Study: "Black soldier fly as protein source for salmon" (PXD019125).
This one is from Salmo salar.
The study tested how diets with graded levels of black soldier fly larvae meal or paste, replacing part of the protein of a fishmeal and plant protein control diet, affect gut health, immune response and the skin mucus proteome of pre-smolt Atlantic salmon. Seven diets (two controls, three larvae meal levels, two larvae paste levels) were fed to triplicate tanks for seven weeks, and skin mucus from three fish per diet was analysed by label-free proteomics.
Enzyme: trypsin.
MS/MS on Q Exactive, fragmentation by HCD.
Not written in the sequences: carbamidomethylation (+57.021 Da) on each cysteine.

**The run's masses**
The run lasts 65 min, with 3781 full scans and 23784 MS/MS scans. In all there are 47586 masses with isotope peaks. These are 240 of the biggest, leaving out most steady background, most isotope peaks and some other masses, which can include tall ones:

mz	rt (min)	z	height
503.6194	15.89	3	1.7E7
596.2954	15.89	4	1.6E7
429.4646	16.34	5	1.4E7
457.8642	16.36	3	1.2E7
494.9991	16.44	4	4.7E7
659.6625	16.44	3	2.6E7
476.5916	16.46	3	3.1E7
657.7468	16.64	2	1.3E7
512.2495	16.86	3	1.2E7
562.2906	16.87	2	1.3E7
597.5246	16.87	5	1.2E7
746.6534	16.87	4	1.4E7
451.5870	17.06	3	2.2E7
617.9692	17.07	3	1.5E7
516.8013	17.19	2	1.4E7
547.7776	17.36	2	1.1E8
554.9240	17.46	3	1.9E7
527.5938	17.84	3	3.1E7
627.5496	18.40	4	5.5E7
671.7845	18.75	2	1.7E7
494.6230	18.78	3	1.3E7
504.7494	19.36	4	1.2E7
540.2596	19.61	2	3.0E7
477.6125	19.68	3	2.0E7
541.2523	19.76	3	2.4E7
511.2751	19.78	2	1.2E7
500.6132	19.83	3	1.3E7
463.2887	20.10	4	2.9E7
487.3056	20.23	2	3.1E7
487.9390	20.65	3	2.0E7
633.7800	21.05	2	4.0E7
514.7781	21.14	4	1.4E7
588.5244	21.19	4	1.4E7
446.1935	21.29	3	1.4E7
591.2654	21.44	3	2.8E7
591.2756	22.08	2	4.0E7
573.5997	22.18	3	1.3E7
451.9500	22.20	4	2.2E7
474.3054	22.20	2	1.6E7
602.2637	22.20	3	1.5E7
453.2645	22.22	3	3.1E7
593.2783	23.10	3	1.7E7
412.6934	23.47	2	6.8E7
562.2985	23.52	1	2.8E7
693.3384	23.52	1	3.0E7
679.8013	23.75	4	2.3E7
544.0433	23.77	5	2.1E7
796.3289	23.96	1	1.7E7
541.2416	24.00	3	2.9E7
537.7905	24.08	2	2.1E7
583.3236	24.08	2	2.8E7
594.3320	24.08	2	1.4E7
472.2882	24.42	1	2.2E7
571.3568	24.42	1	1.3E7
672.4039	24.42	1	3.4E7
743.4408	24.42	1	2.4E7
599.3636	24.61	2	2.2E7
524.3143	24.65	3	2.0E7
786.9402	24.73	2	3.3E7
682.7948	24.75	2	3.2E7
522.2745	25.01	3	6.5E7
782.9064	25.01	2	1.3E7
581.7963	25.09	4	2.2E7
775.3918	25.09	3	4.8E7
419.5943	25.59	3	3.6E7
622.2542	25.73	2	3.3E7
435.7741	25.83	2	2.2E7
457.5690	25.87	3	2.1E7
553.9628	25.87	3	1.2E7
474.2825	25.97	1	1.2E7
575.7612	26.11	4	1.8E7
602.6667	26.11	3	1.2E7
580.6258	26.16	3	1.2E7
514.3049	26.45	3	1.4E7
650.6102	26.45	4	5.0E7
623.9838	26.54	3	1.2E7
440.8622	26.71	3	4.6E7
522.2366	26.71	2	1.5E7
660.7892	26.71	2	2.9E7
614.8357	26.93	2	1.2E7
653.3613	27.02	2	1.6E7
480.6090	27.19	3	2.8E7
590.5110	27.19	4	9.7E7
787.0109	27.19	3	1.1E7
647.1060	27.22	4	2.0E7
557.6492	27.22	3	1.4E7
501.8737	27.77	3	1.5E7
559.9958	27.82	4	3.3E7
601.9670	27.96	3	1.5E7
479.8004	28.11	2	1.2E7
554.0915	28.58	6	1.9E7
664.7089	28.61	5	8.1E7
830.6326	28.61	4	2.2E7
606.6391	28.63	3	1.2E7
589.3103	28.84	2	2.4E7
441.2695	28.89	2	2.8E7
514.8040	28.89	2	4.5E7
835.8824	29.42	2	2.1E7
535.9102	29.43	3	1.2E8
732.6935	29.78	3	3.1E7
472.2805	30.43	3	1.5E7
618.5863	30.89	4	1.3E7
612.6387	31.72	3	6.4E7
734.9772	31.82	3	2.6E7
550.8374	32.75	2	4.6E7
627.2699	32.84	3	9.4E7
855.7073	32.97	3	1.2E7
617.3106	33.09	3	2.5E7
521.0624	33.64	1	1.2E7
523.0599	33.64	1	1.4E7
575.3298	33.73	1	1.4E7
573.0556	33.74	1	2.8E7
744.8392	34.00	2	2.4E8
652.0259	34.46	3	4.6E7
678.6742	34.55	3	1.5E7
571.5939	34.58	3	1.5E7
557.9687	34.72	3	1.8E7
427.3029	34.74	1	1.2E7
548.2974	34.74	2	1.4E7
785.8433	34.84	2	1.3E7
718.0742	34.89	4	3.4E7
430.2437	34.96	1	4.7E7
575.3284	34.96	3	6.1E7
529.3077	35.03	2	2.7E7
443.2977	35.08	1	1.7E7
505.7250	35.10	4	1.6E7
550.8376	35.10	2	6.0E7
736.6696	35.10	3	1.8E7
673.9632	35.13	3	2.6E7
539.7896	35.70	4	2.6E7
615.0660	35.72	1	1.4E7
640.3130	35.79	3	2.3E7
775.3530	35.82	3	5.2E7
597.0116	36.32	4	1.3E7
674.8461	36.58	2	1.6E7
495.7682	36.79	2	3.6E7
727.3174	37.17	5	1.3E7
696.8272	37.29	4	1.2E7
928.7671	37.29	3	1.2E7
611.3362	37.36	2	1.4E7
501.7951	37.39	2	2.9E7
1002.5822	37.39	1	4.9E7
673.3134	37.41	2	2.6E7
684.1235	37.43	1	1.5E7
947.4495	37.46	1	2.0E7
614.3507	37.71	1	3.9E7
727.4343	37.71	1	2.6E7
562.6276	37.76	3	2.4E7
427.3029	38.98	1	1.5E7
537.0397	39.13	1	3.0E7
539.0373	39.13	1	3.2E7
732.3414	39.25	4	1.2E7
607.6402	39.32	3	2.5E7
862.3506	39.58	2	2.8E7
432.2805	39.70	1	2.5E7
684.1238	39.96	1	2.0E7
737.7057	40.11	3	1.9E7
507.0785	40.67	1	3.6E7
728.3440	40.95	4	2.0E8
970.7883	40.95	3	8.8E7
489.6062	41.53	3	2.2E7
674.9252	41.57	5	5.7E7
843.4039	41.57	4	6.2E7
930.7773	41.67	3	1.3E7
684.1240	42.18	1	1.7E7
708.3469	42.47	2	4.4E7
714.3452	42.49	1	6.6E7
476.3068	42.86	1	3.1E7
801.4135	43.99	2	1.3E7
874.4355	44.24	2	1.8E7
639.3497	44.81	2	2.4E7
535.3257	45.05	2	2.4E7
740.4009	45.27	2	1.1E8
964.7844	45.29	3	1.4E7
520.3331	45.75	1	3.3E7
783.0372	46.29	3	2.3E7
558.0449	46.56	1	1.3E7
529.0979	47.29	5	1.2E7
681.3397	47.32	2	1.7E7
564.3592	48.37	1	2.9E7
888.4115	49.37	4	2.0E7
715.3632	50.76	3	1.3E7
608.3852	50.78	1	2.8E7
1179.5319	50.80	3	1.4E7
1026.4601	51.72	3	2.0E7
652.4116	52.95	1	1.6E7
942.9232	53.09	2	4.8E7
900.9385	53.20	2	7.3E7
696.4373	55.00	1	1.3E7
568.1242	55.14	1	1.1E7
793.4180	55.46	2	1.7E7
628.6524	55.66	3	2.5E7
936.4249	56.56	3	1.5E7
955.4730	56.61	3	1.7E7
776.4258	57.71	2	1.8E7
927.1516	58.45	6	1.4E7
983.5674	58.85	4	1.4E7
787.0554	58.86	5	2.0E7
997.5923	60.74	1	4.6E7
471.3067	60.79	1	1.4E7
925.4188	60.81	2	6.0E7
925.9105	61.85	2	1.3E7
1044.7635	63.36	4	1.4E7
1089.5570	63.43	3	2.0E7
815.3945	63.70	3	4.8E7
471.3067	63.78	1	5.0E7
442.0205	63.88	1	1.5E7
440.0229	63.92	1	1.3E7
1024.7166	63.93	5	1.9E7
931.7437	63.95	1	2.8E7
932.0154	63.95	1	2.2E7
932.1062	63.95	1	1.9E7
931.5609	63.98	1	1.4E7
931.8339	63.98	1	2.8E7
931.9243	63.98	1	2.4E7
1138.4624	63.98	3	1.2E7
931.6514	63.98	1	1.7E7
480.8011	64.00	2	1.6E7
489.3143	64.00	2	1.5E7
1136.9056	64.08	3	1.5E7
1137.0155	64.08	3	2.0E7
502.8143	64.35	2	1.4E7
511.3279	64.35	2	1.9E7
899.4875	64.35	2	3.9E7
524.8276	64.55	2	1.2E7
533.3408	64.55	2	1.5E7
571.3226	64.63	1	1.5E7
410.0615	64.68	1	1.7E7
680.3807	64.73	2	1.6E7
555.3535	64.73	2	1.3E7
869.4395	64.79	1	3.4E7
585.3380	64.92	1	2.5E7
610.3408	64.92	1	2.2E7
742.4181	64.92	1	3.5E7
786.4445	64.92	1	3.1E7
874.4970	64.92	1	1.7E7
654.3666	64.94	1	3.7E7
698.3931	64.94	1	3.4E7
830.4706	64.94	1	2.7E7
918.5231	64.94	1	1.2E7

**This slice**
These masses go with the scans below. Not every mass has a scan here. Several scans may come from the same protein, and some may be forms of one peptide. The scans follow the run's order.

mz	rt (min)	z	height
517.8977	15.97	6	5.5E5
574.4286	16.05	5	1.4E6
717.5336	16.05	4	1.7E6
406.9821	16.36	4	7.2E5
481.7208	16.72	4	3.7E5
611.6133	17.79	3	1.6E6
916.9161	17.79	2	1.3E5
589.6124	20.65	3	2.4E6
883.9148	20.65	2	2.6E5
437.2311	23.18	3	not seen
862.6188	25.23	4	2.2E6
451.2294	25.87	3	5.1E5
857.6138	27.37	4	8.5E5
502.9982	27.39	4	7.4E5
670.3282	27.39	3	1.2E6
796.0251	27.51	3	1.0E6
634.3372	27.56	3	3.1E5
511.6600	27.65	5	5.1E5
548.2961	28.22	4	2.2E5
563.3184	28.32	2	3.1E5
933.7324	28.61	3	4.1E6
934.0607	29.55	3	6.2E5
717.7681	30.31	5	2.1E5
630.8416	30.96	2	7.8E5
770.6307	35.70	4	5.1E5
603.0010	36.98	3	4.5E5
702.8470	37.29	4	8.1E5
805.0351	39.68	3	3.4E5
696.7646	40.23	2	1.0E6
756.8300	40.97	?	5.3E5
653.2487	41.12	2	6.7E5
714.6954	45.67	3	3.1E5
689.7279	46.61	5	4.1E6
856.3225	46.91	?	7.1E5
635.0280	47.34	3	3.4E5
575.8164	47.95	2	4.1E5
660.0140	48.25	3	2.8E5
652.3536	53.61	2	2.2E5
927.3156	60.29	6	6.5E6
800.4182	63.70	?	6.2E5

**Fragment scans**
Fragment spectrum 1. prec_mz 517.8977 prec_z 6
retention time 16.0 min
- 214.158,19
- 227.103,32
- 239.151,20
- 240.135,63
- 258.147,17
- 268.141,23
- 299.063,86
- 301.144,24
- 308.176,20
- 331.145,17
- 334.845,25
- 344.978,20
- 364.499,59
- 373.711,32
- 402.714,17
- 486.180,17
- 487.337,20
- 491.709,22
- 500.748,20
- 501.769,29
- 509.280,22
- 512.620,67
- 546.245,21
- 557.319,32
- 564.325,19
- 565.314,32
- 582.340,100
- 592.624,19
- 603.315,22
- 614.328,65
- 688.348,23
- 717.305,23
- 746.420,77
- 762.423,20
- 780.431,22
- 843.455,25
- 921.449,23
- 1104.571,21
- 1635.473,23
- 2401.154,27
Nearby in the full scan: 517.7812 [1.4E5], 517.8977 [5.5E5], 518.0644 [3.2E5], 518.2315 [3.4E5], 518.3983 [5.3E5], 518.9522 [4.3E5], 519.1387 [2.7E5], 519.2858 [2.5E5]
Annotation:
582.34 y(5)
565.31 y(5)-NH3
843.46 y(8)
717.31 b(13)++
491.71 b(9)++
258.15 y(2)-NH3
Peptide call: AGHVARDCDHANEQKCYSCGGFGHIQK
Match probability: 0.60
Other possibilities: nothing close
Protein: Cellular nucleic acid-binding protein (CNBP, B9ENC0), if the peptide is right

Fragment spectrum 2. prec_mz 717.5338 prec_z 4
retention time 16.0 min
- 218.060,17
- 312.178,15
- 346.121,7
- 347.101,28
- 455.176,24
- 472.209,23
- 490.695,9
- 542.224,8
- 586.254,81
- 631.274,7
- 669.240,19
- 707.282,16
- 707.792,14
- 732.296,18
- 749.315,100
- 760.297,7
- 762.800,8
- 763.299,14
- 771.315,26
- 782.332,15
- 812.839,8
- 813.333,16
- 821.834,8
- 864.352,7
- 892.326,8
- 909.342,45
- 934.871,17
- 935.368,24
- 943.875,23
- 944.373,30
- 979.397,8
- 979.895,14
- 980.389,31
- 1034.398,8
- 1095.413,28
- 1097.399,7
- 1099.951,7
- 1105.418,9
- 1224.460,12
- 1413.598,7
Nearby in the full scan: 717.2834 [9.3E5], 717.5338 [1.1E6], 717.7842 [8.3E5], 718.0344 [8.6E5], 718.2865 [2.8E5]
Annotation:
749.32 y(5)
586.25 y(4)
909.34 y(6)
980.39 y(7)
944.37 b(16)++ 13C
347.10 b(3)
1095.41 y(8)
771.32 b(13)++
455.18 y(6)++
935.37 b(16)-NH3++
472.21 y(3)
943.88 b(16)++
669.24 b(6)
732.30 y(5)-NH3
218.06 b(2)
934.87 b(16)-H2O++
707.28 b(12)++
813.33 b(14)-NH3++
312.18 y(2)
782.33 b(7)
763.30 b(13)-NH3++ 13C
979.90 b(17)++ 13C
1224.46 y(9)
490.70 y(7)++
762.80 b(13)-NH3++
812.84 b(14)-H2O++
979.40 b(17)++
821.83 b(14)++
892.33 y(6)-NH3
1034.40 y(16)-NH3++
Peptide call: CGEQGHIARDCEQTEDACYNCHR picked at isotope +1
Match probability: 0.99
Other possibilities: nothing close
Protein: Cellular nucleic acid-binding protein (CNBP, B9ENC0)

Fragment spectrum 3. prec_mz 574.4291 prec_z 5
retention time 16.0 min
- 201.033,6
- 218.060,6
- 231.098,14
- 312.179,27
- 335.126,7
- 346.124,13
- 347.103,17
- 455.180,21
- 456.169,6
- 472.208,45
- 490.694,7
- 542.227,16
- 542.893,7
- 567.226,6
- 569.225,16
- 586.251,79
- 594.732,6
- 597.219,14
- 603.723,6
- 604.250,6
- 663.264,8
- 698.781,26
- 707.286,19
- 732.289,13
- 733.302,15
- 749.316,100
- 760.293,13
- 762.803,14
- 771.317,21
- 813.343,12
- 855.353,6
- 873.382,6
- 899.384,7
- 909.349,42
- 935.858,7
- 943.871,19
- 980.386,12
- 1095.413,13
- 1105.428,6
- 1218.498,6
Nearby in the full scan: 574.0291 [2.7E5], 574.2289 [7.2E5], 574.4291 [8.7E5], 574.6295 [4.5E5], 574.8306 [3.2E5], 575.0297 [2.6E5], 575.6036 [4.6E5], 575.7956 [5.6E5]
Annotation:
749.32 y(5)
586.25 y(4)
472.21 y(3)
909.35 y(6)
312.18 y(2)
698.78 b(12)-NH3++
455.18 y(6)++
771.32 b(13)++
943.87 b(16)++
707.29 b(12)++
347.10 b(3)
569.23 y(4)-NH3
733.30 y(17)+++
762.80 b(13)-NH3++
231.10 internal TE
346.12 internal TED
1095.41 y(8)
732.29 y(5)-NH3
980.39 y(7)
663.26 y(10)++
490.69 y(7)++
335.13 b(6)++
603.72 y(9)-H2O++
218.06 b(2)
Peptide call: CGEQGHIARDCEQTEDACYNCHR picked at isotope +2
Match probability: 0.99
Other possibilities: nothing close
Protein: Cellular nucleic acid-binding protein (CNBP, B9ENC0)

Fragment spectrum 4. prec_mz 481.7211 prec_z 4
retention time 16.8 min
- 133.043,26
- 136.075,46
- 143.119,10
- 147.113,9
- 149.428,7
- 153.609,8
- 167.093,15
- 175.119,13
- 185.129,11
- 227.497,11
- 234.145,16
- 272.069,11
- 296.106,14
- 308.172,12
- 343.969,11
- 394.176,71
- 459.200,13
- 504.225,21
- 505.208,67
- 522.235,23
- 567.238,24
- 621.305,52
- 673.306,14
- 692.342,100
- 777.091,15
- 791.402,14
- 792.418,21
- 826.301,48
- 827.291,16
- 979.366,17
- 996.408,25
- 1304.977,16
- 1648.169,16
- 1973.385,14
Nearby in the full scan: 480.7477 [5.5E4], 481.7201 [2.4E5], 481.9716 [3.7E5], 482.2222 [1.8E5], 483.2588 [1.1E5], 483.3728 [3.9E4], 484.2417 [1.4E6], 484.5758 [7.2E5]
Annotation:
692.34 y(6)
394.18 y(3)
505.21 y(4)-NH3
621.31 y(5)
826.30 b(6)
136.08 Imm-Y
133.04 a(1)
996.41 b(8)
567.24 b(9)++
522.24 y(4)
504.23 y(4)-H2O
234.15 y(2)
296.11 a(2)
791.40 y(7)
459.20 internal AVQC
308.17 internal IGH
147.11 y(1)
Peptide call: CYRCGEIGHVAVQCSK
Match probability: 0.99
Other possibilities: nothing close
Protein: Cellular nucleic acid-binding protein (CNBP, B9ENC0)

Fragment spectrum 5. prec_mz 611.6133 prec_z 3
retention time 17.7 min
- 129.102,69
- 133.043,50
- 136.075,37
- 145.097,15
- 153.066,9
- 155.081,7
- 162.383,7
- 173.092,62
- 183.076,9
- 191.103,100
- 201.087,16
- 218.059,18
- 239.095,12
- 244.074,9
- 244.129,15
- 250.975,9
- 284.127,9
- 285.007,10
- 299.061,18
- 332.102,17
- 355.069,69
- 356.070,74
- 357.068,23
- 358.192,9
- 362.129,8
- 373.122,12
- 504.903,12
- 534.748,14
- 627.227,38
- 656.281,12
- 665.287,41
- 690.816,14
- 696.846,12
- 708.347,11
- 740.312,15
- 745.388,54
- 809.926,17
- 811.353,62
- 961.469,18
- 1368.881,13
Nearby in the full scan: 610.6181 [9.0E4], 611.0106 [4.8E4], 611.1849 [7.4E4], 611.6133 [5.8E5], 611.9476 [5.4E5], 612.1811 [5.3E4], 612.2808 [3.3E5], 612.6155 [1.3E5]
Annotation:
191.10 y(2)
811.35 b(8)
173.09 y(2)-H2O
133.04 a(1)
665.29 b(12)++
627.23 b(6)
218.06 b(2)
332.10 b(3)
201.09 internal EA
740.31 b(7)
244.13 y(3)-H2O
534.75 b(10)++
656.28 b(12)-H2O++
183.08 internal EA-H2O
Peptide call: CGNTGHLAKECTIEATA
Match probability: 0.99
Other possibilities: nothing close
Protein: Cellular nucleic acid-binding protein (CNBP, B9ENC0)

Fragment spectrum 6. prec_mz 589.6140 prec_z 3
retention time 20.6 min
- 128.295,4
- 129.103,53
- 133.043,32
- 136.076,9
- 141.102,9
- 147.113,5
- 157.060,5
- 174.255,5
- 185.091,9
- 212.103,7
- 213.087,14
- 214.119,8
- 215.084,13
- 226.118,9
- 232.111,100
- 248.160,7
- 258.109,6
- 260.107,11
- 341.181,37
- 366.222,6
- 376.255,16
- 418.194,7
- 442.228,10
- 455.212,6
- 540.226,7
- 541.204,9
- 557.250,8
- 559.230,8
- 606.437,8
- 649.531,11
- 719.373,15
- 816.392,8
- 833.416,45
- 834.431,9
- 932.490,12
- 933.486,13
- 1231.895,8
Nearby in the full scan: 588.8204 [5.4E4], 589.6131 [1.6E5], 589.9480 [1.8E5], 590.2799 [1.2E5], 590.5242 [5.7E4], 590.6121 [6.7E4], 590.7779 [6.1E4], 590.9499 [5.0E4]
Annotation:
232.11 a(2)
129.10 y(1)-H2O
833.42 y(7)
341.18 internal PDK
133.04 a(1)
376.26 y(3)
719.37 y(6)
213.09 internal PD
933.49 y(8) 13C
932.49 y(8)
260.11 b(2)
442.23 internal PDKT
185.09 internal PD-CO
816.39 y(7)-NH3
214.12 internal VN
248.16 y(2)
147.11 y(1)
Peptide call: CVQTSCVVNMPDKTK
Match probability: 0.99
Other possibilities: nothing close
Protein: Intestinal mucin-like protein (LOC106591145, A0ABM3CIE7)

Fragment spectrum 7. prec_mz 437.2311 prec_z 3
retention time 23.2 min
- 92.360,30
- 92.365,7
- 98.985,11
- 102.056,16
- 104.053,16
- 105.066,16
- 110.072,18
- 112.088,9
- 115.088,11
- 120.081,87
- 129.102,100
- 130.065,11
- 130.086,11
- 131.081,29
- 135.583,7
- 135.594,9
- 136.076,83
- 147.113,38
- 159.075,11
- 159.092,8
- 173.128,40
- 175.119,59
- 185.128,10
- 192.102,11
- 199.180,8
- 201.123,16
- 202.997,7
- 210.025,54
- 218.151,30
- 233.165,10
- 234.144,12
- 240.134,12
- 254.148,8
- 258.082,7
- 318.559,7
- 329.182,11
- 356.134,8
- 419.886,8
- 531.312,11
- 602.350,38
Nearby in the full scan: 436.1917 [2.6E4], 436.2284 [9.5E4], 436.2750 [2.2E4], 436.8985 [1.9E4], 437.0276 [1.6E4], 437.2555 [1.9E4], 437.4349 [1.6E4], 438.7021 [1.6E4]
Annotation: no ion series assigned
Peptide call: no confident match

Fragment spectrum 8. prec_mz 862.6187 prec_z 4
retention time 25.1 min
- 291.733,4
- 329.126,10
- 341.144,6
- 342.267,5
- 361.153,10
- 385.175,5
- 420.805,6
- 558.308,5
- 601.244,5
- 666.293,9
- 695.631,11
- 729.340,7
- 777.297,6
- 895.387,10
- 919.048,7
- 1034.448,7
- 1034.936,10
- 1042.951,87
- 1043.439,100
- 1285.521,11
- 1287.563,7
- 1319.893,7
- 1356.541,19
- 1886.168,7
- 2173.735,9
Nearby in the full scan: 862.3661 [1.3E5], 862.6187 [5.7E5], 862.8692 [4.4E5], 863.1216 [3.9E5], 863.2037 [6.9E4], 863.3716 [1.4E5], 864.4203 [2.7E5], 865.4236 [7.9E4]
Annotation:
1042.95 y(18)++
1356.54 y(11)
1285.52 y(10)
695.63 y(18)+++
895.39 y(23)+++
361.15 b(3)
666.29 y(5)
1034.45 y(18)-NH3++
385.18 internal PGTE
Peptide call: TVCPAFSPENCVPGTEKTDANGCCKTCTER picked at isotope +1
Match probability: 0.60
Other possibilities: nothing close
Protein: Intestinal mucin-like protein (LOC106591145, A0ABM3CIE7), if the peptide is right

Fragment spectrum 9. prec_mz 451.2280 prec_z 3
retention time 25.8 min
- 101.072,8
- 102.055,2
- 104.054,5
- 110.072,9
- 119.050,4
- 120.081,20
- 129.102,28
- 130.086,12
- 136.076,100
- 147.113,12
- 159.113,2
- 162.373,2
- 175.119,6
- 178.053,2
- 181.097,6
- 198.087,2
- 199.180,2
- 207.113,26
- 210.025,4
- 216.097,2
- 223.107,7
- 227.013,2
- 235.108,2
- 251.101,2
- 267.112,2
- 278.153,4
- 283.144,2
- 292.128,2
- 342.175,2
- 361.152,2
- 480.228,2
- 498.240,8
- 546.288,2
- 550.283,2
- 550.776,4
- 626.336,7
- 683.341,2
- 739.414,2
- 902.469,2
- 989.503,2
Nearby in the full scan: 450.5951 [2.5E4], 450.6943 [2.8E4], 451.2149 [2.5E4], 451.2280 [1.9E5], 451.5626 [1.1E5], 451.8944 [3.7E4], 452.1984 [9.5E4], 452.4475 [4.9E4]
Annotation:
136.08 Imm-Y
129.10 y(1)-H2O
207.11 a(2)
130.09 y(1)-NH3
147.11 y(1)
498.24 y(4)
101.07 Imm-Q
626.34 y(5)
223.11 internal SY-CO
104.05 Imm-M
278.15 y(2)
550.78 y(9)-NH3++
480.23 y(4)-H2O
550.28 y(9)-H2O++
216.10 internal QS
251.10 internal SY
739.41 y(6)
989.50 y(8)
198.09 internal QS-H2O
292.13 internal YQ
235.11 b(2)
902.47 y(7)
Peptide call: AYQSYIKGYMK
Match probability: 0.99
Other possibilities: nothing close
Protein: Translationally-controlled tumor protein homolog (TCTP, B5X8N4)

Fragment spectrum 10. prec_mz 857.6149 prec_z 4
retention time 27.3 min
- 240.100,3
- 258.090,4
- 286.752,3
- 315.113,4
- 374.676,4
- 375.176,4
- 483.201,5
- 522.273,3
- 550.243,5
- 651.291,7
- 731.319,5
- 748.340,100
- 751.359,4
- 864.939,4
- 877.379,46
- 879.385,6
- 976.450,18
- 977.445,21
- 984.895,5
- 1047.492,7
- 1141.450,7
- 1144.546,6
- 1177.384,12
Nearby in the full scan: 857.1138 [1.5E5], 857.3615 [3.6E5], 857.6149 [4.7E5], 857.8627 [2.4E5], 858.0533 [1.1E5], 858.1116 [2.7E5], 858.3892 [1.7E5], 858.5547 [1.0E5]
Annotation:
748.34 y(6)
877.38 y(7)
976.45 y(8)
1177.38 b(10)
651.29 y(5)
1047.49 y(9)
1141.45 b(20)++
1144.55 y(10)
731.32 y(6)-NH3
550.24 y(4)
483.20 internal PCGPA
258.09 internal CP
315.11 internal PCG
375.18 y(6)++ 13C
374.68 y(6)++
522.27 internal KVYM
Peptide call: STDGECEHTCPATKVYMPCGPAVEPTCNTR picked at isotope +2
Match probability: 0.90
Other possibilities: nothing close
Protein: Intestinal mucin-like protein (LOC106591145, A0ABM3CIE7)

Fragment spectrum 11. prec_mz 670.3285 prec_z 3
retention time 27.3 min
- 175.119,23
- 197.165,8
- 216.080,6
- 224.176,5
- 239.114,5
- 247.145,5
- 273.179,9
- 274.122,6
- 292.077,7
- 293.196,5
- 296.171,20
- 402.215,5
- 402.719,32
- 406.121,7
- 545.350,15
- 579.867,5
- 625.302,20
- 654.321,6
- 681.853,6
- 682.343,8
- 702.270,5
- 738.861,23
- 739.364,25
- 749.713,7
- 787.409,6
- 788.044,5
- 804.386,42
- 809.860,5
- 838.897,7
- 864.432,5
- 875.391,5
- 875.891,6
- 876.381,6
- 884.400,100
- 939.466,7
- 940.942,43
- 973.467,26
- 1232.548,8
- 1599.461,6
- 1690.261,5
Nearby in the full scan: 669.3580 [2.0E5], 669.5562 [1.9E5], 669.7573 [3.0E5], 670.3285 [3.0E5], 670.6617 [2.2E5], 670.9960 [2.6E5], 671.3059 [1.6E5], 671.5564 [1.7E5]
Annotation:
884.40 y(15)++
940.94 y(16)++
804.39 y(14)++
402.72 y(7)++
973.47 y(9)-NH3
739.36 y(13)++ 13C
175.12 y(1)
738.86 y(13)++
625.30 y(11)++
545.35 y(4)
273.18 y(4)++
292.08 internal CM
406.12 internal CMN
875.89 y(15)-NH3++
787.41 y(7)-NH3
274.12 internal LC
402.22 b(3)
875.39 y(15)-H2O++
224.18 b(2)-H2O
Peptide call: KLCMNICVGESGDRLTR
Match probability: 0.99
Other possibilities: nothing close
Protein: Large ribosomal subunit protein uL5 (LOC106570028, A0A1S3M3B5)

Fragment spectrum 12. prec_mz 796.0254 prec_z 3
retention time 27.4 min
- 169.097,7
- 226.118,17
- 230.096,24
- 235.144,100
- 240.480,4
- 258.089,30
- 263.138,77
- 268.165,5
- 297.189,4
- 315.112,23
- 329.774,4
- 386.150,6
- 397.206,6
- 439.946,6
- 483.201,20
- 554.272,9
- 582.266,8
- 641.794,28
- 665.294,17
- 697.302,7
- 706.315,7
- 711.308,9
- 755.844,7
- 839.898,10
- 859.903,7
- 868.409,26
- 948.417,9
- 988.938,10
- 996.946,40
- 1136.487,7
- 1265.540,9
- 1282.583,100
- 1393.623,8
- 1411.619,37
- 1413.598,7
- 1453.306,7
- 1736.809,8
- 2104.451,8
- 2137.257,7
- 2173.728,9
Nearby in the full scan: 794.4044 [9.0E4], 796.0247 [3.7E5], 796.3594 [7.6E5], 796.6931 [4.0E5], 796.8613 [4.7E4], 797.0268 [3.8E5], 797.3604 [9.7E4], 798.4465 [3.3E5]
Annotation:
235.14 a(2)
1282.58 y(10)
263.14 b(2)
996.95 y(17)++
1411.62 y(11)
258.09 internal PC
641.79 y(10)++
868.41 y(15)++
230.10 internal PC-CO
315.11 internal PCG
483.20 internal PCGPA
226.12 internal GPA
839.90 y(14)++
948.42 y(16)++
1265.54 y(10)-NH3
1393.62 y(11)-H2O
582.27 internal PCGPAV
706.32 y(11)++
169.10 internal PA
755.84 y(12)++
697.30 y(11)-H2O++
859.90 y(15)-NH3++
397.21 internal PAVE
386.15 internal CGPA
268.17 internal PAV
Peptide call: VYMPCGPAVEPTCNTRYNEK
Match probability: 0.90
Other possibilities: nothing close
Protein: Intestinal mucin-like protein (LOC106591145, A0ABM3CIE7)

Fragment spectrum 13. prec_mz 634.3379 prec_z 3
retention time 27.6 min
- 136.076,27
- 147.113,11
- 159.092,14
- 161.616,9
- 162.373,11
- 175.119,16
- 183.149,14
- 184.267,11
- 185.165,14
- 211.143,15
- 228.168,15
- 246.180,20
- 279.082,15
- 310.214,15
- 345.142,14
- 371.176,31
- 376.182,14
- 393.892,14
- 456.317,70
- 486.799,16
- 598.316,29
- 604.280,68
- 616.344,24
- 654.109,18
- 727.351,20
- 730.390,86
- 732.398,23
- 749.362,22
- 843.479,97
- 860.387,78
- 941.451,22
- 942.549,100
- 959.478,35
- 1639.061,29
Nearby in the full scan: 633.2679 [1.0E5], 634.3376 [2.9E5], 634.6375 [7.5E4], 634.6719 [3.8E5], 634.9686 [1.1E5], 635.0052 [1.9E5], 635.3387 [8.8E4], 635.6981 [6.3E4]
Annotation:
942.55 y(8)
843.48 y(7)
730.39 y(6)
860.39 b(7)
456.32 y(4)
604.28 b(5)
959.48 b(8)
371.18 b(3)-NH3
616.34 y(5)
941.45 b(8)-H2O
246.18 y(2)
310.21 internal PIV
228.17 y(2)-H2O
211.14 internal PI
345.14 internal QTD
183.15 internal PI-CO
147.11 y(1)
Peptide call: KMQTDQQVVINCPIVK
Match probability: 0.99
Other possibilities: nothing close
Protein: Vasodilator-stimulated phosphoprotein isoform X1 (vaspb, A0ABM3DLW7)

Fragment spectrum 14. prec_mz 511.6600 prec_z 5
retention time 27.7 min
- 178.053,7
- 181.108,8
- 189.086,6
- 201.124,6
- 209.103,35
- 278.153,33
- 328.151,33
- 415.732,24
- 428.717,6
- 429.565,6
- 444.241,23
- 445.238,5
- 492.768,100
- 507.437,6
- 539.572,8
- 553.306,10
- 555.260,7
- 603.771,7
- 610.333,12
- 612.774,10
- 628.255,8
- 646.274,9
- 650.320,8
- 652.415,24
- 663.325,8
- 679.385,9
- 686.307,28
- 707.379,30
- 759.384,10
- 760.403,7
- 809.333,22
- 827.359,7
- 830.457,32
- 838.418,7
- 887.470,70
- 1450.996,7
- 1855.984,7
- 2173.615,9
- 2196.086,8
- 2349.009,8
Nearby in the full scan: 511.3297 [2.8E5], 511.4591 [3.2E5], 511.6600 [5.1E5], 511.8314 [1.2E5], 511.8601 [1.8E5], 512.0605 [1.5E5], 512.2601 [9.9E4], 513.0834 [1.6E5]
Annotation:
492.77 y(9)++
887.47 y(8)
209.10 b(2)
328.15 b(3)-H2O
278.15 y(2)
830.46 y(7)
686.31 b(12)++
415.73 y(7)++
444.24 y(8)++
809.33 b(7)
612.77 b(11)++
553.31 internal PGRLE
759.38 b(21)+++
646.27 b(6)
181.11 a(2)
628.26 b(6)-H2O
603.77 b(11)-H2O++
555.26 b(10)++
Peptide call: HAHGDQYKATDFVVPGPGRLEMK picked at isotope +1
Match probability: 0.90
Other possibilities: nothing close
Protein: Isocitrate dehydrogenase [NADP] (LOC106586335, A0A1S3PMV4)

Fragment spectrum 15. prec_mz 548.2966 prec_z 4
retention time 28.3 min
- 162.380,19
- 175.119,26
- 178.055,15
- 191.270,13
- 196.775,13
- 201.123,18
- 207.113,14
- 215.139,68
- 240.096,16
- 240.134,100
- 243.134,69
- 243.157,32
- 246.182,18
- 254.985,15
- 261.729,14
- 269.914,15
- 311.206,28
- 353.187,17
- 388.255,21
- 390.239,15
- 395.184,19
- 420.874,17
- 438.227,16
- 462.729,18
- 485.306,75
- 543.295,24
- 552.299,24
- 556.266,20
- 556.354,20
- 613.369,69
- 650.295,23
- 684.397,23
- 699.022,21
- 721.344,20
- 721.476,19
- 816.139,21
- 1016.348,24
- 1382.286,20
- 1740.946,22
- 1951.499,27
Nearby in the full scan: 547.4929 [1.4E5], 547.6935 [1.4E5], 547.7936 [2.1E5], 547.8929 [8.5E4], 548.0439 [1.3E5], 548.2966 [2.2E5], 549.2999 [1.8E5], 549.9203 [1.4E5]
Annotation:
240.13 internal APA
485.31 y(5)
613.37 y(7)
243.13 b(2)
215.14 a(2)
243.16 y(5)++
543.30 parent-H2O++++
684.40 y(8)
388.26 y(4)
556.35 y(6)
246.18 y(2)
Peptide call: LEEQGSKRVQAFMAGAPAAVK picked at isotope +2
Match probability: 0.90
Other possibilities: nothing close
Protein: Translationally-controlled tumor protein homolog (TCTP, B5X8N4)

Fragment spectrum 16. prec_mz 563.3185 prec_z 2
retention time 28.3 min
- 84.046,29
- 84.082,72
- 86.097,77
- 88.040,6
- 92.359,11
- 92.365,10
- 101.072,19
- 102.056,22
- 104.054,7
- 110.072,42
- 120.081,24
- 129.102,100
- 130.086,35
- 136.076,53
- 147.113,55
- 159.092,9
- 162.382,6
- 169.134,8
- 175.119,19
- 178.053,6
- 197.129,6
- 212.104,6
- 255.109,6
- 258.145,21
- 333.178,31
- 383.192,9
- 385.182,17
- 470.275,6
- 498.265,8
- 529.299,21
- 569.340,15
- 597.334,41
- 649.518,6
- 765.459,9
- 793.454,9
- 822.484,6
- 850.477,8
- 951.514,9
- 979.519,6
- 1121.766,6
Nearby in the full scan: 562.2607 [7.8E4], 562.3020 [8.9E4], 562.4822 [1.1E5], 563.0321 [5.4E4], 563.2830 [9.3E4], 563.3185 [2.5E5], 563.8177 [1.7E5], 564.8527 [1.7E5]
Annotation:
129.10 y(1)-H2O
86.10 Imm-L/I
84.08 Imm-K-NH3
147.11 y(1)
597.33 b(5)
130.09 y(1)-NH3
333.18 y(3)
84.05 Imm-E-H2O
102.06 Imm-E
529.30 y(5)
258.15 y(2)-H2O
385.18 b(3)
569.34 a(5)
765.46 a(7)
793.45 b(7)
383.19 internal PVGE
850.48 b(8)
498.27 b(4)
979.52 b(9)
470.28 a(4)
822.48 a(8)
88.04 Imm-D
Peptide call: [+42.0106]-ADRIVPVGEK
Match probability: 0.99
Other possibilities: nothing close
Protein: ATP synthase subunit f, mitochondrial (ATPK, C0H7D0)

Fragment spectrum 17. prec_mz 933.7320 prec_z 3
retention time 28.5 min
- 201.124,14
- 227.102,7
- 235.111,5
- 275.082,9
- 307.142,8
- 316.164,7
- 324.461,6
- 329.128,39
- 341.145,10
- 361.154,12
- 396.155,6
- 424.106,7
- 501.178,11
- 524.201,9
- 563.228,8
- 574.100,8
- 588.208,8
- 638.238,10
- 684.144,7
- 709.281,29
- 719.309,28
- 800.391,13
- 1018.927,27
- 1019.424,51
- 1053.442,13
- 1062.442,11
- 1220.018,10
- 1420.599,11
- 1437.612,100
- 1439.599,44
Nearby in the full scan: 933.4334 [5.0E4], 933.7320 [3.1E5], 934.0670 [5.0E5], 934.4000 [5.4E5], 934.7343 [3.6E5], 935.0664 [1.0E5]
Annotation:
1437.61 y(13)
1019.42 y(18)++ 13C
329.13 internal CPA
709.28 y(6)
719.31 y(13)++
1018.93 y(18)++
201.12 b(2)
1053.44 y(9)
361.15 b(3)
1062.44 y(19)++
501.18 internal PENC
341.15 internal PEN
1220.02 y(22)++
638.24 y(5)
275.08 internal NC
524.20 y(4)
307.14 y(2)
227.10 internal PE
316.16 internal PAF
Peptide call: TVCPAFSPENCVPGTEKTDANGCCK
Match probability: 0.90
Other possibilities: nothing close
Protein: Intestinal mucin-like protein (LOC106591145, A0ABM3CIE7)

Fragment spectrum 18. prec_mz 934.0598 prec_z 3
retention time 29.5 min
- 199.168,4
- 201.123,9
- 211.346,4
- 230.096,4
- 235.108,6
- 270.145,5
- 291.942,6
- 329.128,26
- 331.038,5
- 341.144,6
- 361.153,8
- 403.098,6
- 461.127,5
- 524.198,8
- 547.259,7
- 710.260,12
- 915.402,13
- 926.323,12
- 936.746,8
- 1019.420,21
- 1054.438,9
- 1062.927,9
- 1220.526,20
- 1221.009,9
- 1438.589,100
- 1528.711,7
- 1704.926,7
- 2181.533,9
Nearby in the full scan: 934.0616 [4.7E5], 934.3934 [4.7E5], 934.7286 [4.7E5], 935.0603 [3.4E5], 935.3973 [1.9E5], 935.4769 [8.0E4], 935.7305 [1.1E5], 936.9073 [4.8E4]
Compared with scan 17, this peptide measures about 0.98 Da heavier. Recurring here: scan 17's b(2), b(3) and y(4). Shifted by that mass, divided by the ion's charge: that scan's y(6) to 710.26, y(9) to 1054.44, y(13) to 1438.59, y(18)++ to 1019.42, y(19)++ to 1062.93.
Annotation:
1438.59 y(13)
329.13 internal CPA
1019.42 y(18)++
1220.53 y(22)++
926.32 y(8)
710.26 y(6)
1054.44 y(9)
1062.93 y(19)++
201.12 b(2)
524.20 y(4)
361.15 b(3)
341.14 internal PEN
235.11 internal FS
Peptide call: TVCPAFSPENCVPGTEKTDAN[+0.9840]GCCK
Match probability: 0.90
Other possibilities: nothing close
Protein: Intestinal mucin-like protein (LOC106591145, A0ABM3CIE7)

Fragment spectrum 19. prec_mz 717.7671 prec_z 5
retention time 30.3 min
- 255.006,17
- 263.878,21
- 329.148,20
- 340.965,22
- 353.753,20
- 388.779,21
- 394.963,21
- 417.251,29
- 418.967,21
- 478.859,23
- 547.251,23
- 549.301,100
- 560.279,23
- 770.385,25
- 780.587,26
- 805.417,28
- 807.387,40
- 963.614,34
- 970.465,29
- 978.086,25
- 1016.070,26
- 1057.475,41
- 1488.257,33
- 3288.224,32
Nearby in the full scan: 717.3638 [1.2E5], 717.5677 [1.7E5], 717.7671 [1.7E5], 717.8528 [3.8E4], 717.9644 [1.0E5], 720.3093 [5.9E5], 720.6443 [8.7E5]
Annotation:
549.30 y(5)
1057.48 y(9)
807.39 y(7)
963.61 b(9)
417.25 b(8)-NH3++
970.47 y(8)
Peptide call: RLGKPAINIYTDNDSGKPKGDATLSYEEPSFAK picked at isotope +2
Match probability: 0.55
Other possibilities: nothing close
Protein: RNA-binding protein EWS isoform X1 (LOC106584976, A0A1S3PFF9), if the peptide is right

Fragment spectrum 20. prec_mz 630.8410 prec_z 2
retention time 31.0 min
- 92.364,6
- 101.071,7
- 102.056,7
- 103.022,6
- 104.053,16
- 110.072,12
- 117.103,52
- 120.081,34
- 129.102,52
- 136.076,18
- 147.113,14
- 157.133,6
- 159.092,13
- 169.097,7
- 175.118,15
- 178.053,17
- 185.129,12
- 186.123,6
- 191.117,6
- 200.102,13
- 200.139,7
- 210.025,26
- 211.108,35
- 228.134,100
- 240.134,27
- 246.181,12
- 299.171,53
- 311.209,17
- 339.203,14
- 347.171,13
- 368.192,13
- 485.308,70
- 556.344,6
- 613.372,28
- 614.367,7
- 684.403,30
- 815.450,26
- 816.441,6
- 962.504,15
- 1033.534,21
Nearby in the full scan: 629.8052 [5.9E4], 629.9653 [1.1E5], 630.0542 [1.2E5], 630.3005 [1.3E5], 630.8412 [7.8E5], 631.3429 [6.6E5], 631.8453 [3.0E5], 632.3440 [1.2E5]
Annotation:
228.13 b(2)
485.31 y(5)
299.17 b(3)
129.10 y(1)-H2O
211.11 b(2)-NH3
120.08 Imm-F
684.40 y(8)
613.37 y(7)
240.13 internal APA
815.45 y(9)
104.05 Imm-M
962.50 y(10)
147.11 y(1)
339.20 internal PAAV
347.17 internal QAF
200.10 internal QA
246.18 y(2)
101.07 Imm-Q
169.10 internal AP
200.14 a(2)
556.34 y(6)
Peptide call: VQAFMAGAPAAVK
Match probability: 0.99
Other possibilities: nothing close
Protein: Translationally-controlled tumor protein homolog (TCTP, B5X8N4)

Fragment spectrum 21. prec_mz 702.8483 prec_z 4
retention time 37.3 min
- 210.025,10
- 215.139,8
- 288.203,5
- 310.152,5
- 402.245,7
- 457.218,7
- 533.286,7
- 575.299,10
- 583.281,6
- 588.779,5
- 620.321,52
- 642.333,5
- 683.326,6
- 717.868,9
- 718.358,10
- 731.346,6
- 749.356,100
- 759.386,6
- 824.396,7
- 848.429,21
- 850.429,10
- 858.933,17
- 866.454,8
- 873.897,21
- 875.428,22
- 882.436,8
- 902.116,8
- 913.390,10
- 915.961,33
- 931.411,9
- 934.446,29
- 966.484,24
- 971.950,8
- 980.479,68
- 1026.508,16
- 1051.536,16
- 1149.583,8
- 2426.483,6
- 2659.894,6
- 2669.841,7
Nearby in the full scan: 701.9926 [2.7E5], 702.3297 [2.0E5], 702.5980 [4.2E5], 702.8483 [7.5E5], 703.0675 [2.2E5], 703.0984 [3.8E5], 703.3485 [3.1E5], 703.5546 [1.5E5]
Annotation:
749.36 y(6)
980.48 b(17)++
620.32 y(5)
915.96 b(16)++
934.45 b(8)
848.43 y(7)
858.93 b(15)++
850.43 b(15)-NH3++
971.95 b(17)-NH3++
533.29 y(4)
402.25 y(3)
731.35 y(6)-H2O
288.20 y(2)
Peptide call: NAQTTFRDPVRELSTNEVESMNLR picked at isotope +1
Match probability: 0.90
Other possibilities: nothing close
Protein: Spermidine synthase (srm, A0A1S3ME06)

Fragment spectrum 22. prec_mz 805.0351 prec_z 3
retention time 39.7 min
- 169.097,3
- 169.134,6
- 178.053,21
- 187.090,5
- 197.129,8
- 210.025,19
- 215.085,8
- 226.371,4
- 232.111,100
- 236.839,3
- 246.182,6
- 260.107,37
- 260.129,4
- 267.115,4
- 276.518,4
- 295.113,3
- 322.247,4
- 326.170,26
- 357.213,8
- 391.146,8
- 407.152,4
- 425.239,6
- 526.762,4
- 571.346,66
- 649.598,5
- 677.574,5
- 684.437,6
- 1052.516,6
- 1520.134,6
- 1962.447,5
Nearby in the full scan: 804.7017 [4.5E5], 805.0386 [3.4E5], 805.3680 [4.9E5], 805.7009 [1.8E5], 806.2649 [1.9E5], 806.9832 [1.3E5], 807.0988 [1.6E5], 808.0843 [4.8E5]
Annotation:
232.11 a(2)
571.35 y(5)
260.11 b(2)
326.17 internal PVE
357.21 y(3)-H2O
391.15 b(3)
197.13 internal PV
169.13 internal PV-CO
425.24 internal PVEV
246.18 y(2)
267.12 internal MY-CO
295.11 internal MY
Peptide call: CVMYTCDKTYDQYIPVEVK picked at isotope +1
Match probability: 0.90
Other possibilities: nothing close
Protein: Intestinal mucin-like protein (LOC106591145, A0ABM3CIE7)

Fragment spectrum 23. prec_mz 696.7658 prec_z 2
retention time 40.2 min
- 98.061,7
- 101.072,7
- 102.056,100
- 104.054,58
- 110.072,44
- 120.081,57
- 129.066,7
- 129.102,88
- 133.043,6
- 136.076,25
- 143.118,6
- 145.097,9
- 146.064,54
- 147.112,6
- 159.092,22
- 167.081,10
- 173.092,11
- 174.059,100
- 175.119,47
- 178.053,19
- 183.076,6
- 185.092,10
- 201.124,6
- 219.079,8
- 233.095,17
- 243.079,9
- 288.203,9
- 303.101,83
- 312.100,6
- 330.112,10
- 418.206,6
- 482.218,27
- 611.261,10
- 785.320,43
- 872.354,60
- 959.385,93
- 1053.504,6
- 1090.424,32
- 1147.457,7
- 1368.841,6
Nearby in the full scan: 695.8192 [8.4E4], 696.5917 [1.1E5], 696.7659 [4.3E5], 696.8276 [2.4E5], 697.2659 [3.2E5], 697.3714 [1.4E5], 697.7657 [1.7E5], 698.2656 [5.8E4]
Annotation:
174.06 b(1)
102.06 Imm-E
959.39 y(8)
303.10 b(2)
872.35 y(7)
104.05 Imm-M
120.08 Imm-F
146.06 a(1)
175.12 y(1)
785.32 y(6)
1090.42 y(9)
482.22 y(3)
611.26 y(4)
219.08 internal MS
133.04 Imm-C(cam)
Peptide call: [+42.0106]-MEMSSSSECFR
Match probability: 0.99
Other possibilities: nothing close
Protein: Cellular nucleic acid-binding protein (CNBP, B9ENC0)

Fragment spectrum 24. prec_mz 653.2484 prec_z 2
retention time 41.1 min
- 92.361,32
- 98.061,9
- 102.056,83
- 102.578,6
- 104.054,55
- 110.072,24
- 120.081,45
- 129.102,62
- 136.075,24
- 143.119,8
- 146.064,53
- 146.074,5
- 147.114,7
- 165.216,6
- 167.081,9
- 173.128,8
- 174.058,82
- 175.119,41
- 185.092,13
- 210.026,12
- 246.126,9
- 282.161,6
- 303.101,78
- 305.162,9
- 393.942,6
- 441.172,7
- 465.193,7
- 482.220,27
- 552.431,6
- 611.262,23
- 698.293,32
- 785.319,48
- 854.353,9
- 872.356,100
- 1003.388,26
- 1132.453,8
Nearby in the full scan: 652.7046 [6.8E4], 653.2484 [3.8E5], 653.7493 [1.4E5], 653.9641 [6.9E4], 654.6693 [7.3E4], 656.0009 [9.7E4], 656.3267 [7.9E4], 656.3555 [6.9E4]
Annotation:
872.36 y(7)
102.06 Imm-E
174.06 b(1)
303.10 b(2)
104.05 Imm-M
146.06 a(1)
785.32 y(6)
120.08 Imm-F
175.12 y(1)
698.29 y(5)
482.22 y(3)
1003.39 y(8)
611.26 y(4)
854.35 y(7)-H2O
305.16 y(2)-NH3
465.19 y(3)-NH3
Peptide call: [+42.0106]-MEMSSSECFR
Match probability: 0.99
Other possibilities: nothing close
Protein: a variant or close relative of Cellular nucleic acid-binding protein (CNBP, B9ENC0)

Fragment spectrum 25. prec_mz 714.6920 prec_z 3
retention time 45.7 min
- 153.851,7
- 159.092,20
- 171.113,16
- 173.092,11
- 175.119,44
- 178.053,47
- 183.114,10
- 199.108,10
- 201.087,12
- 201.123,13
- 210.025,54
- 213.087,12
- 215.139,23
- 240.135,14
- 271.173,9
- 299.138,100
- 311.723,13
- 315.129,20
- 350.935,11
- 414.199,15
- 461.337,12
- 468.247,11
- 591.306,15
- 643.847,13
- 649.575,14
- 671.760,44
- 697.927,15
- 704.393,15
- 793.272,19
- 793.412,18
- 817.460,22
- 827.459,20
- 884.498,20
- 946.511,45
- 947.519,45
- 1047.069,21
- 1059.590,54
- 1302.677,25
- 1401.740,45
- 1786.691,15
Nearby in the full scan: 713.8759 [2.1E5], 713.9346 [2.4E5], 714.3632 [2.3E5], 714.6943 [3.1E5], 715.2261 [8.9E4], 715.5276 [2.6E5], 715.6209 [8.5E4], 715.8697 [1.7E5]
Annotation:
299.14 a(2)
1059.59 y(8)
947.52 y(7) 13C
946.51 y(7)
1401.74 y(11)
175.12 y(1)
1302.68 y(10)
817.46 y(6)
315.13 internal GGAE
591.31 y(4)
704.39 y(5)
Peptide call: YYGGAEVVDQIELLCQKR picked at isotope +1
Match probability: 0.90
Other possibilities: nothing close
Protein: Serine hydroxymethyltransferase (GLYM, B5X423)

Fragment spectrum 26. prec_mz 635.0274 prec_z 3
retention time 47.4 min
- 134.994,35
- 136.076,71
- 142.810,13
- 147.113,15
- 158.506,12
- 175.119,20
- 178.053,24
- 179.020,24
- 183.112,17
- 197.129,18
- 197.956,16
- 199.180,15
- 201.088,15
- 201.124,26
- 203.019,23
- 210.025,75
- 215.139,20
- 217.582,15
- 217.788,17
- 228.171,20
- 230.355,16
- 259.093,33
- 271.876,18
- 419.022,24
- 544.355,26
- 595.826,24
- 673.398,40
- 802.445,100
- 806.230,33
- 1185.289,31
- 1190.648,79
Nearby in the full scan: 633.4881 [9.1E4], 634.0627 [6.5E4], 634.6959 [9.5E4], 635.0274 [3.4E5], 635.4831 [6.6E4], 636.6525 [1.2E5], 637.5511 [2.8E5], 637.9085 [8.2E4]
Annotation:
802.45 y(6)
1190.65 y(10)
673.40 y(5)
544.36 y(4)
595.83 y(10)++
175.12 y(1)
228.17 b(2)
Peptide call: VKEEIIGAFIEELQKR picked at isotope +1
Match probability: 0.90
Other possibilities: nothing close
Protein: Vasodilator-stimulated phosphoprotein isoform X1 (vaspb, A0ABM3DLW7)

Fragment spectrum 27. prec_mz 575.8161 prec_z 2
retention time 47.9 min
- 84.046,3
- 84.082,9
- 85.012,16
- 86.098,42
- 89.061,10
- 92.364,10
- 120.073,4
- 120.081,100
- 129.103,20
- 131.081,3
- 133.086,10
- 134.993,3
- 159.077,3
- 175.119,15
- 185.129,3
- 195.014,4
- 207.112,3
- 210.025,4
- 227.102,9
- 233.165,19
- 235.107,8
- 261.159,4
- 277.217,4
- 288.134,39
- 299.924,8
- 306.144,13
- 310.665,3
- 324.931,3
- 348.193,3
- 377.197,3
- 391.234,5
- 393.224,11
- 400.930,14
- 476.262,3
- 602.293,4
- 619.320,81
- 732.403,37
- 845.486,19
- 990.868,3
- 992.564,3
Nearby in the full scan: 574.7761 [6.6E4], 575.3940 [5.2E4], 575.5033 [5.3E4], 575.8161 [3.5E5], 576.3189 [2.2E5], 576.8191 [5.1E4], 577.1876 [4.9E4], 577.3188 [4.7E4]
Annotation:
120.08 Imm-F
619.32 y(5)
86.10 Imm-L/I
288.13 b(3)-H2O
732.40 y(6)
845.49 y(7)
233.17 internal FI-CO
175.12 y(1)
306.14 b(3)
393.22 y(3)
227.10 internal PE
235.11 internal SF
261.16 internal FI
602.29 y(5)-NH3
159.08 b(2)
992.56 y(8)
84.05 Imm-E-H2O
207.11 internal SF-CO
348.19 internal SFI
131.08 a(2)
Peptide call: ASFILPEFAR
Match probability: 0.99
Other possibilities: nothing close
Protein: Spermidine synthase (srm, A0A1S3ME06)

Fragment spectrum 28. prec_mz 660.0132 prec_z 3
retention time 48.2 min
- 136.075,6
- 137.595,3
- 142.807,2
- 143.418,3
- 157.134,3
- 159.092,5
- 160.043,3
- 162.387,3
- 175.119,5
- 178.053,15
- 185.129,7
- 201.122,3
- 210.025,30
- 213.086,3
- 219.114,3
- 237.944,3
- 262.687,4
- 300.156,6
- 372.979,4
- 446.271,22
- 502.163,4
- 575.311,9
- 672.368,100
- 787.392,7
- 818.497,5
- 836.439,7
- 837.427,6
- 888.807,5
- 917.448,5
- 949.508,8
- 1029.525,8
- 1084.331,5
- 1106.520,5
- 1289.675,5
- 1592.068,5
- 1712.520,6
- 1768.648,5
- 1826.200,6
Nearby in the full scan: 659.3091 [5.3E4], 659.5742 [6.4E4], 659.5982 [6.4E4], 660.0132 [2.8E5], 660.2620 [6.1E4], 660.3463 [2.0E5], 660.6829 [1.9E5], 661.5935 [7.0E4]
Annotation:
672.37 y(6)
446.27 y(4)
575.31 b(5)
949.51 b(8)
1029.53 y(9)
836.44 b(7)
185.13 b(2)
787.39 y(7)
300.16 b(3)
1289.68 y(11)
175.12 y(1)
213.09 internal DP
201.12 internal TV
157.13 a(2)
Peptide call: LADFKNFLLEDPETVAR
Match probability: 0.99
Other possibilities: nothing close
Protein: Serine hydroxymethyltransferase (GLYM, B5X423)

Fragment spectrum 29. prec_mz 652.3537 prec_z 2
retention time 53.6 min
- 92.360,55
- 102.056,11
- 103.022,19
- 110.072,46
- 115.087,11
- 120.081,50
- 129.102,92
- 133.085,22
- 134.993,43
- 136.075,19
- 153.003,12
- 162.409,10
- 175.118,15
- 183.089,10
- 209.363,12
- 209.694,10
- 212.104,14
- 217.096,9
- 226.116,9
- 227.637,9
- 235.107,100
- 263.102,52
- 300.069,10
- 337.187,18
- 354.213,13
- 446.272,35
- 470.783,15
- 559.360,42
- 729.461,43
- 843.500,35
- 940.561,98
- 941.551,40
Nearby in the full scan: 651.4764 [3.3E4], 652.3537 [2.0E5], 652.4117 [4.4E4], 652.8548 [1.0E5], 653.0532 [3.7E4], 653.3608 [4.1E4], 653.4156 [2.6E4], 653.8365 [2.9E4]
Annotation:
235.11 a(2)
940.56 y(9)
263.10 b(2)
120.08 Imm-F
729.46 y(7)
559.36 y(5)
446.27 y(4)
843.50 y(8)
470.78 y(9)++
175.12 y(1)
212.10 internal PN
Peptide call: DFTPNGLLASIR
Match probability: 0.99
Other possibilities: nothing close
Protein: ATP synthase subunit f, mitochondrial (ATPK, C0H7D0)

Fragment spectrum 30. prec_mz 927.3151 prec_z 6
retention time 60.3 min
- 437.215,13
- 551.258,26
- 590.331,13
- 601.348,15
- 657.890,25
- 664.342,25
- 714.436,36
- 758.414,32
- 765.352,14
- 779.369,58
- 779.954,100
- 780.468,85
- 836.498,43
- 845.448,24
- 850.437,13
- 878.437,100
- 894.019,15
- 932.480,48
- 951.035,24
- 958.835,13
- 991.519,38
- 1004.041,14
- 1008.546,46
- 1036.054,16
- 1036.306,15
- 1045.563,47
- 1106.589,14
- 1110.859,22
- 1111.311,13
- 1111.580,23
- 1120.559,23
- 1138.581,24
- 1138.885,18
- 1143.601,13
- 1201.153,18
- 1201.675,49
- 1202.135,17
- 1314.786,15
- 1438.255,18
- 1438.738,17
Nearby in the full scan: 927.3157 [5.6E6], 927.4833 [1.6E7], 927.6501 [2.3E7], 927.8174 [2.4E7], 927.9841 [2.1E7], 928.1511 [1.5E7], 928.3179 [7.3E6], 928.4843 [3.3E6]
Annotation: no ion series assigned
Peptide call: unidentified

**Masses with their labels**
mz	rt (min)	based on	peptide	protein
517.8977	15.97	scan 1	AGHVARDCDHANEQKCYSCGGFGHIQK (uncertain)	CNBP, if the peptide is right
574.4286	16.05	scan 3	CGEQGHIARDCEQTEDACYNCHR picked at isotope +2	CNBP
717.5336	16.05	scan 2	CGEQGHIARDCEQTEDACYNCHR picked at isotope +1	CNBP
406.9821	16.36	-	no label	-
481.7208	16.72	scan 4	CYRCGEIGHVAVQCSK	CNBP
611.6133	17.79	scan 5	CGNTGHLAKECTIEATA	CNBP
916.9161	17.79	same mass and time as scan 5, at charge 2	CGNTGHLAKECTIEATA	CNBP
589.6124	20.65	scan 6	CVQTSCVVNMPDKTK	Intestinal mucin-like protein (A0ABM3CIE7)
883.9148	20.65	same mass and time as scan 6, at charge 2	CVQTSCVVNMPDKTK	Intestinal mucin-like protein (A0ABM3CIE7)
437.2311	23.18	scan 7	no label	-
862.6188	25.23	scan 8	TVCPAFSPENCVPGTEKTDANGCCKTCTER picked at isotope +1 (uncertain)	Intestinal mucin-like protein (A0ABM3CIE7), if the peptide is right
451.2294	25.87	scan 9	AYQSYIKGYMK	TCTP
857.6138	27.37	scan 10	STDGECEHTCPATKVYMPCGPAVEPTCNTR picked at isotope +2	Intestinal mucin-like protein (A0ABM3CIE7)
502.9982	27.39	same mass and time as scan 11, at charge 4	KLCMNICVGESGDRLTR	Large ribosomal subunit protein uL5 (A0A1S3M3B5)
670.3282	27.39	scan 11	KLCMNICVGESGDRLTR	Large ribosomal subunit protein uL5 (A0A1S3M3B5)
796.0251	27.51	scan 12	VYMPCGPAVEPTCNTRYNEK	Intestinal mucin-like protein (A0ABM3CIE7)
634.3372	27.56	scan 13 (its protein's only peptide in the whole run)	KMQTDQQVVINCPIVK	vaspb (rests on one peptide)
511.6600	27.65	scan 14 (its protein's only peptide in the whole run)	HAHGDQYKATDFVVPGPGRLEMK picked at isotope +1	Isocitrate dehydrogenase [NADP] (A0A1S3PMV4) (rests on one peptide)
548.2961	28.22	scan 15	LEEQGSKRVQAFMAGAPAAVK picked at isotope +2	TCTP
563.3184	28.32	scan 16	[+42.0106]-ADRIVPVGEK	ATPK
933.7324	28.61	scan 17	TVCPAFSPENCVPGTEKTDANGCCK	Intestinal mucin-like protein (A0ABM3CIE7)
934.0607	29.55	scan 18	TVCPAFSPENCVPGTEKTDAN[+0.9840]GCCK	Intestinal mucin-like protein (A0ABM3CIE7)
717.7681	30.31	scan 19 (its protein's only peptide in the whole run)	RLGKPAINIYTDNDSGKPKGDATLSYEEPSFAK picked at isotope +2 (uncertain)	RNA-binding protein EWS isoform X1 (A0A1S3PFF9), if the peptide is right (rests on one peptide)
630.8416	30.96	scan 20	VQAFMAGAPAAVK	TCTP
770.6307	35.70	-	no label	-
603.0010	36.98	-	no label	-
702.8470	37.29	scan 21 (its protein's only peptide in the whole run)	NAQTTFRDPVRELSTNEVESMNLR picked at isotope +1	srm (rests on one peptide)
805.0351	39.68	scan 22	CVMYTCDKTYDQYIPVEVK picked at isotope +1	Intestinal mucin-like protein (A0ABM3CIE7)
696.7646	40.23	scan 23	[+42.0106]-MEMSSSSECFR	CNBP
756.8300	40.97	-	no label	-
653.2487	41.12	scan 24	[+42.0106]-MEMSSSECFR	a variant or close relative of CNBP
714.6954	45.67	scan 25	YYGGAEVVDQIELLCQKR picked at isotope +1	GLYM
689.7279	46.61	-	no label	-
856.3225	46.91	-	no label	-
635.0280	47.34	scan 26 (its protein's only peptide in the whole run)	VKEEIIGAFIEELQKR picked at isotope +1	vaspb (rests on one peptide)
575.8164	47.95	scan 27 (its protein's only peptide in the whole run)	ASFILPEFAR	srm (rests on one peptide)
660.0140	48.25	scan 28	LADFKNFLLEDPETVAR	GLYM
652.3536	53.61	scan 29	DFTPNGLLASIR	ATPK
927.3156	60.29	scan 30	no label	-
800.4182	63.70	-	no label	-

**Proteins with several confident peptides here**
- Scans 2, 3, 4, 5, 23 and 24: 5 peptides of Cellular nucleic acid-binding protein (CNBP, B9ENC0) or of its close relatives. Scan 1 may belong here too.
- Scans 6, 10, 12, 17, 18 and 22: 5 peptides of Intestinal mucin-like protein (LOC106591145, A0ABM3CIE7). These scans cover residues 567-600, 808-822 and 838-881 of its 994 residues. Scan 8 may belong here too.
- Scans 9, 15 and 20: 3 peptides of Translationally-controlled tumor protein homolog (TCTP, B5X8N4). These scans cover residues 86-96 and 102-122 of its 246 residues.
- Scans 13 and 26: 2 peptides of Vasodilator-stimulated phosphoprotein isoform X1 (vaspb, A0ABM3DLW7). These scans cover residues 53-68 and 401-416 of its 419 residues.
- Scans 16 and 29: 2 peptides of ATP synthase subunit f, mitochondrial (ATPK, C0H7D0). These scans cover residues 66-75 and 93-104 of its 153 residues.
- Scans 21 and 27: 2 peptides of Spermidine synthase (srm, A0A1S3ME06). These scans cover residues 242-265 and 274-283 of its 289 residues.
- Scans 25 and 28: 2 peptides of Serine hydroxymethyltransferase (GLYM, B5X423). These scans cover residues 105-122 and 464-480 of its 503 residues.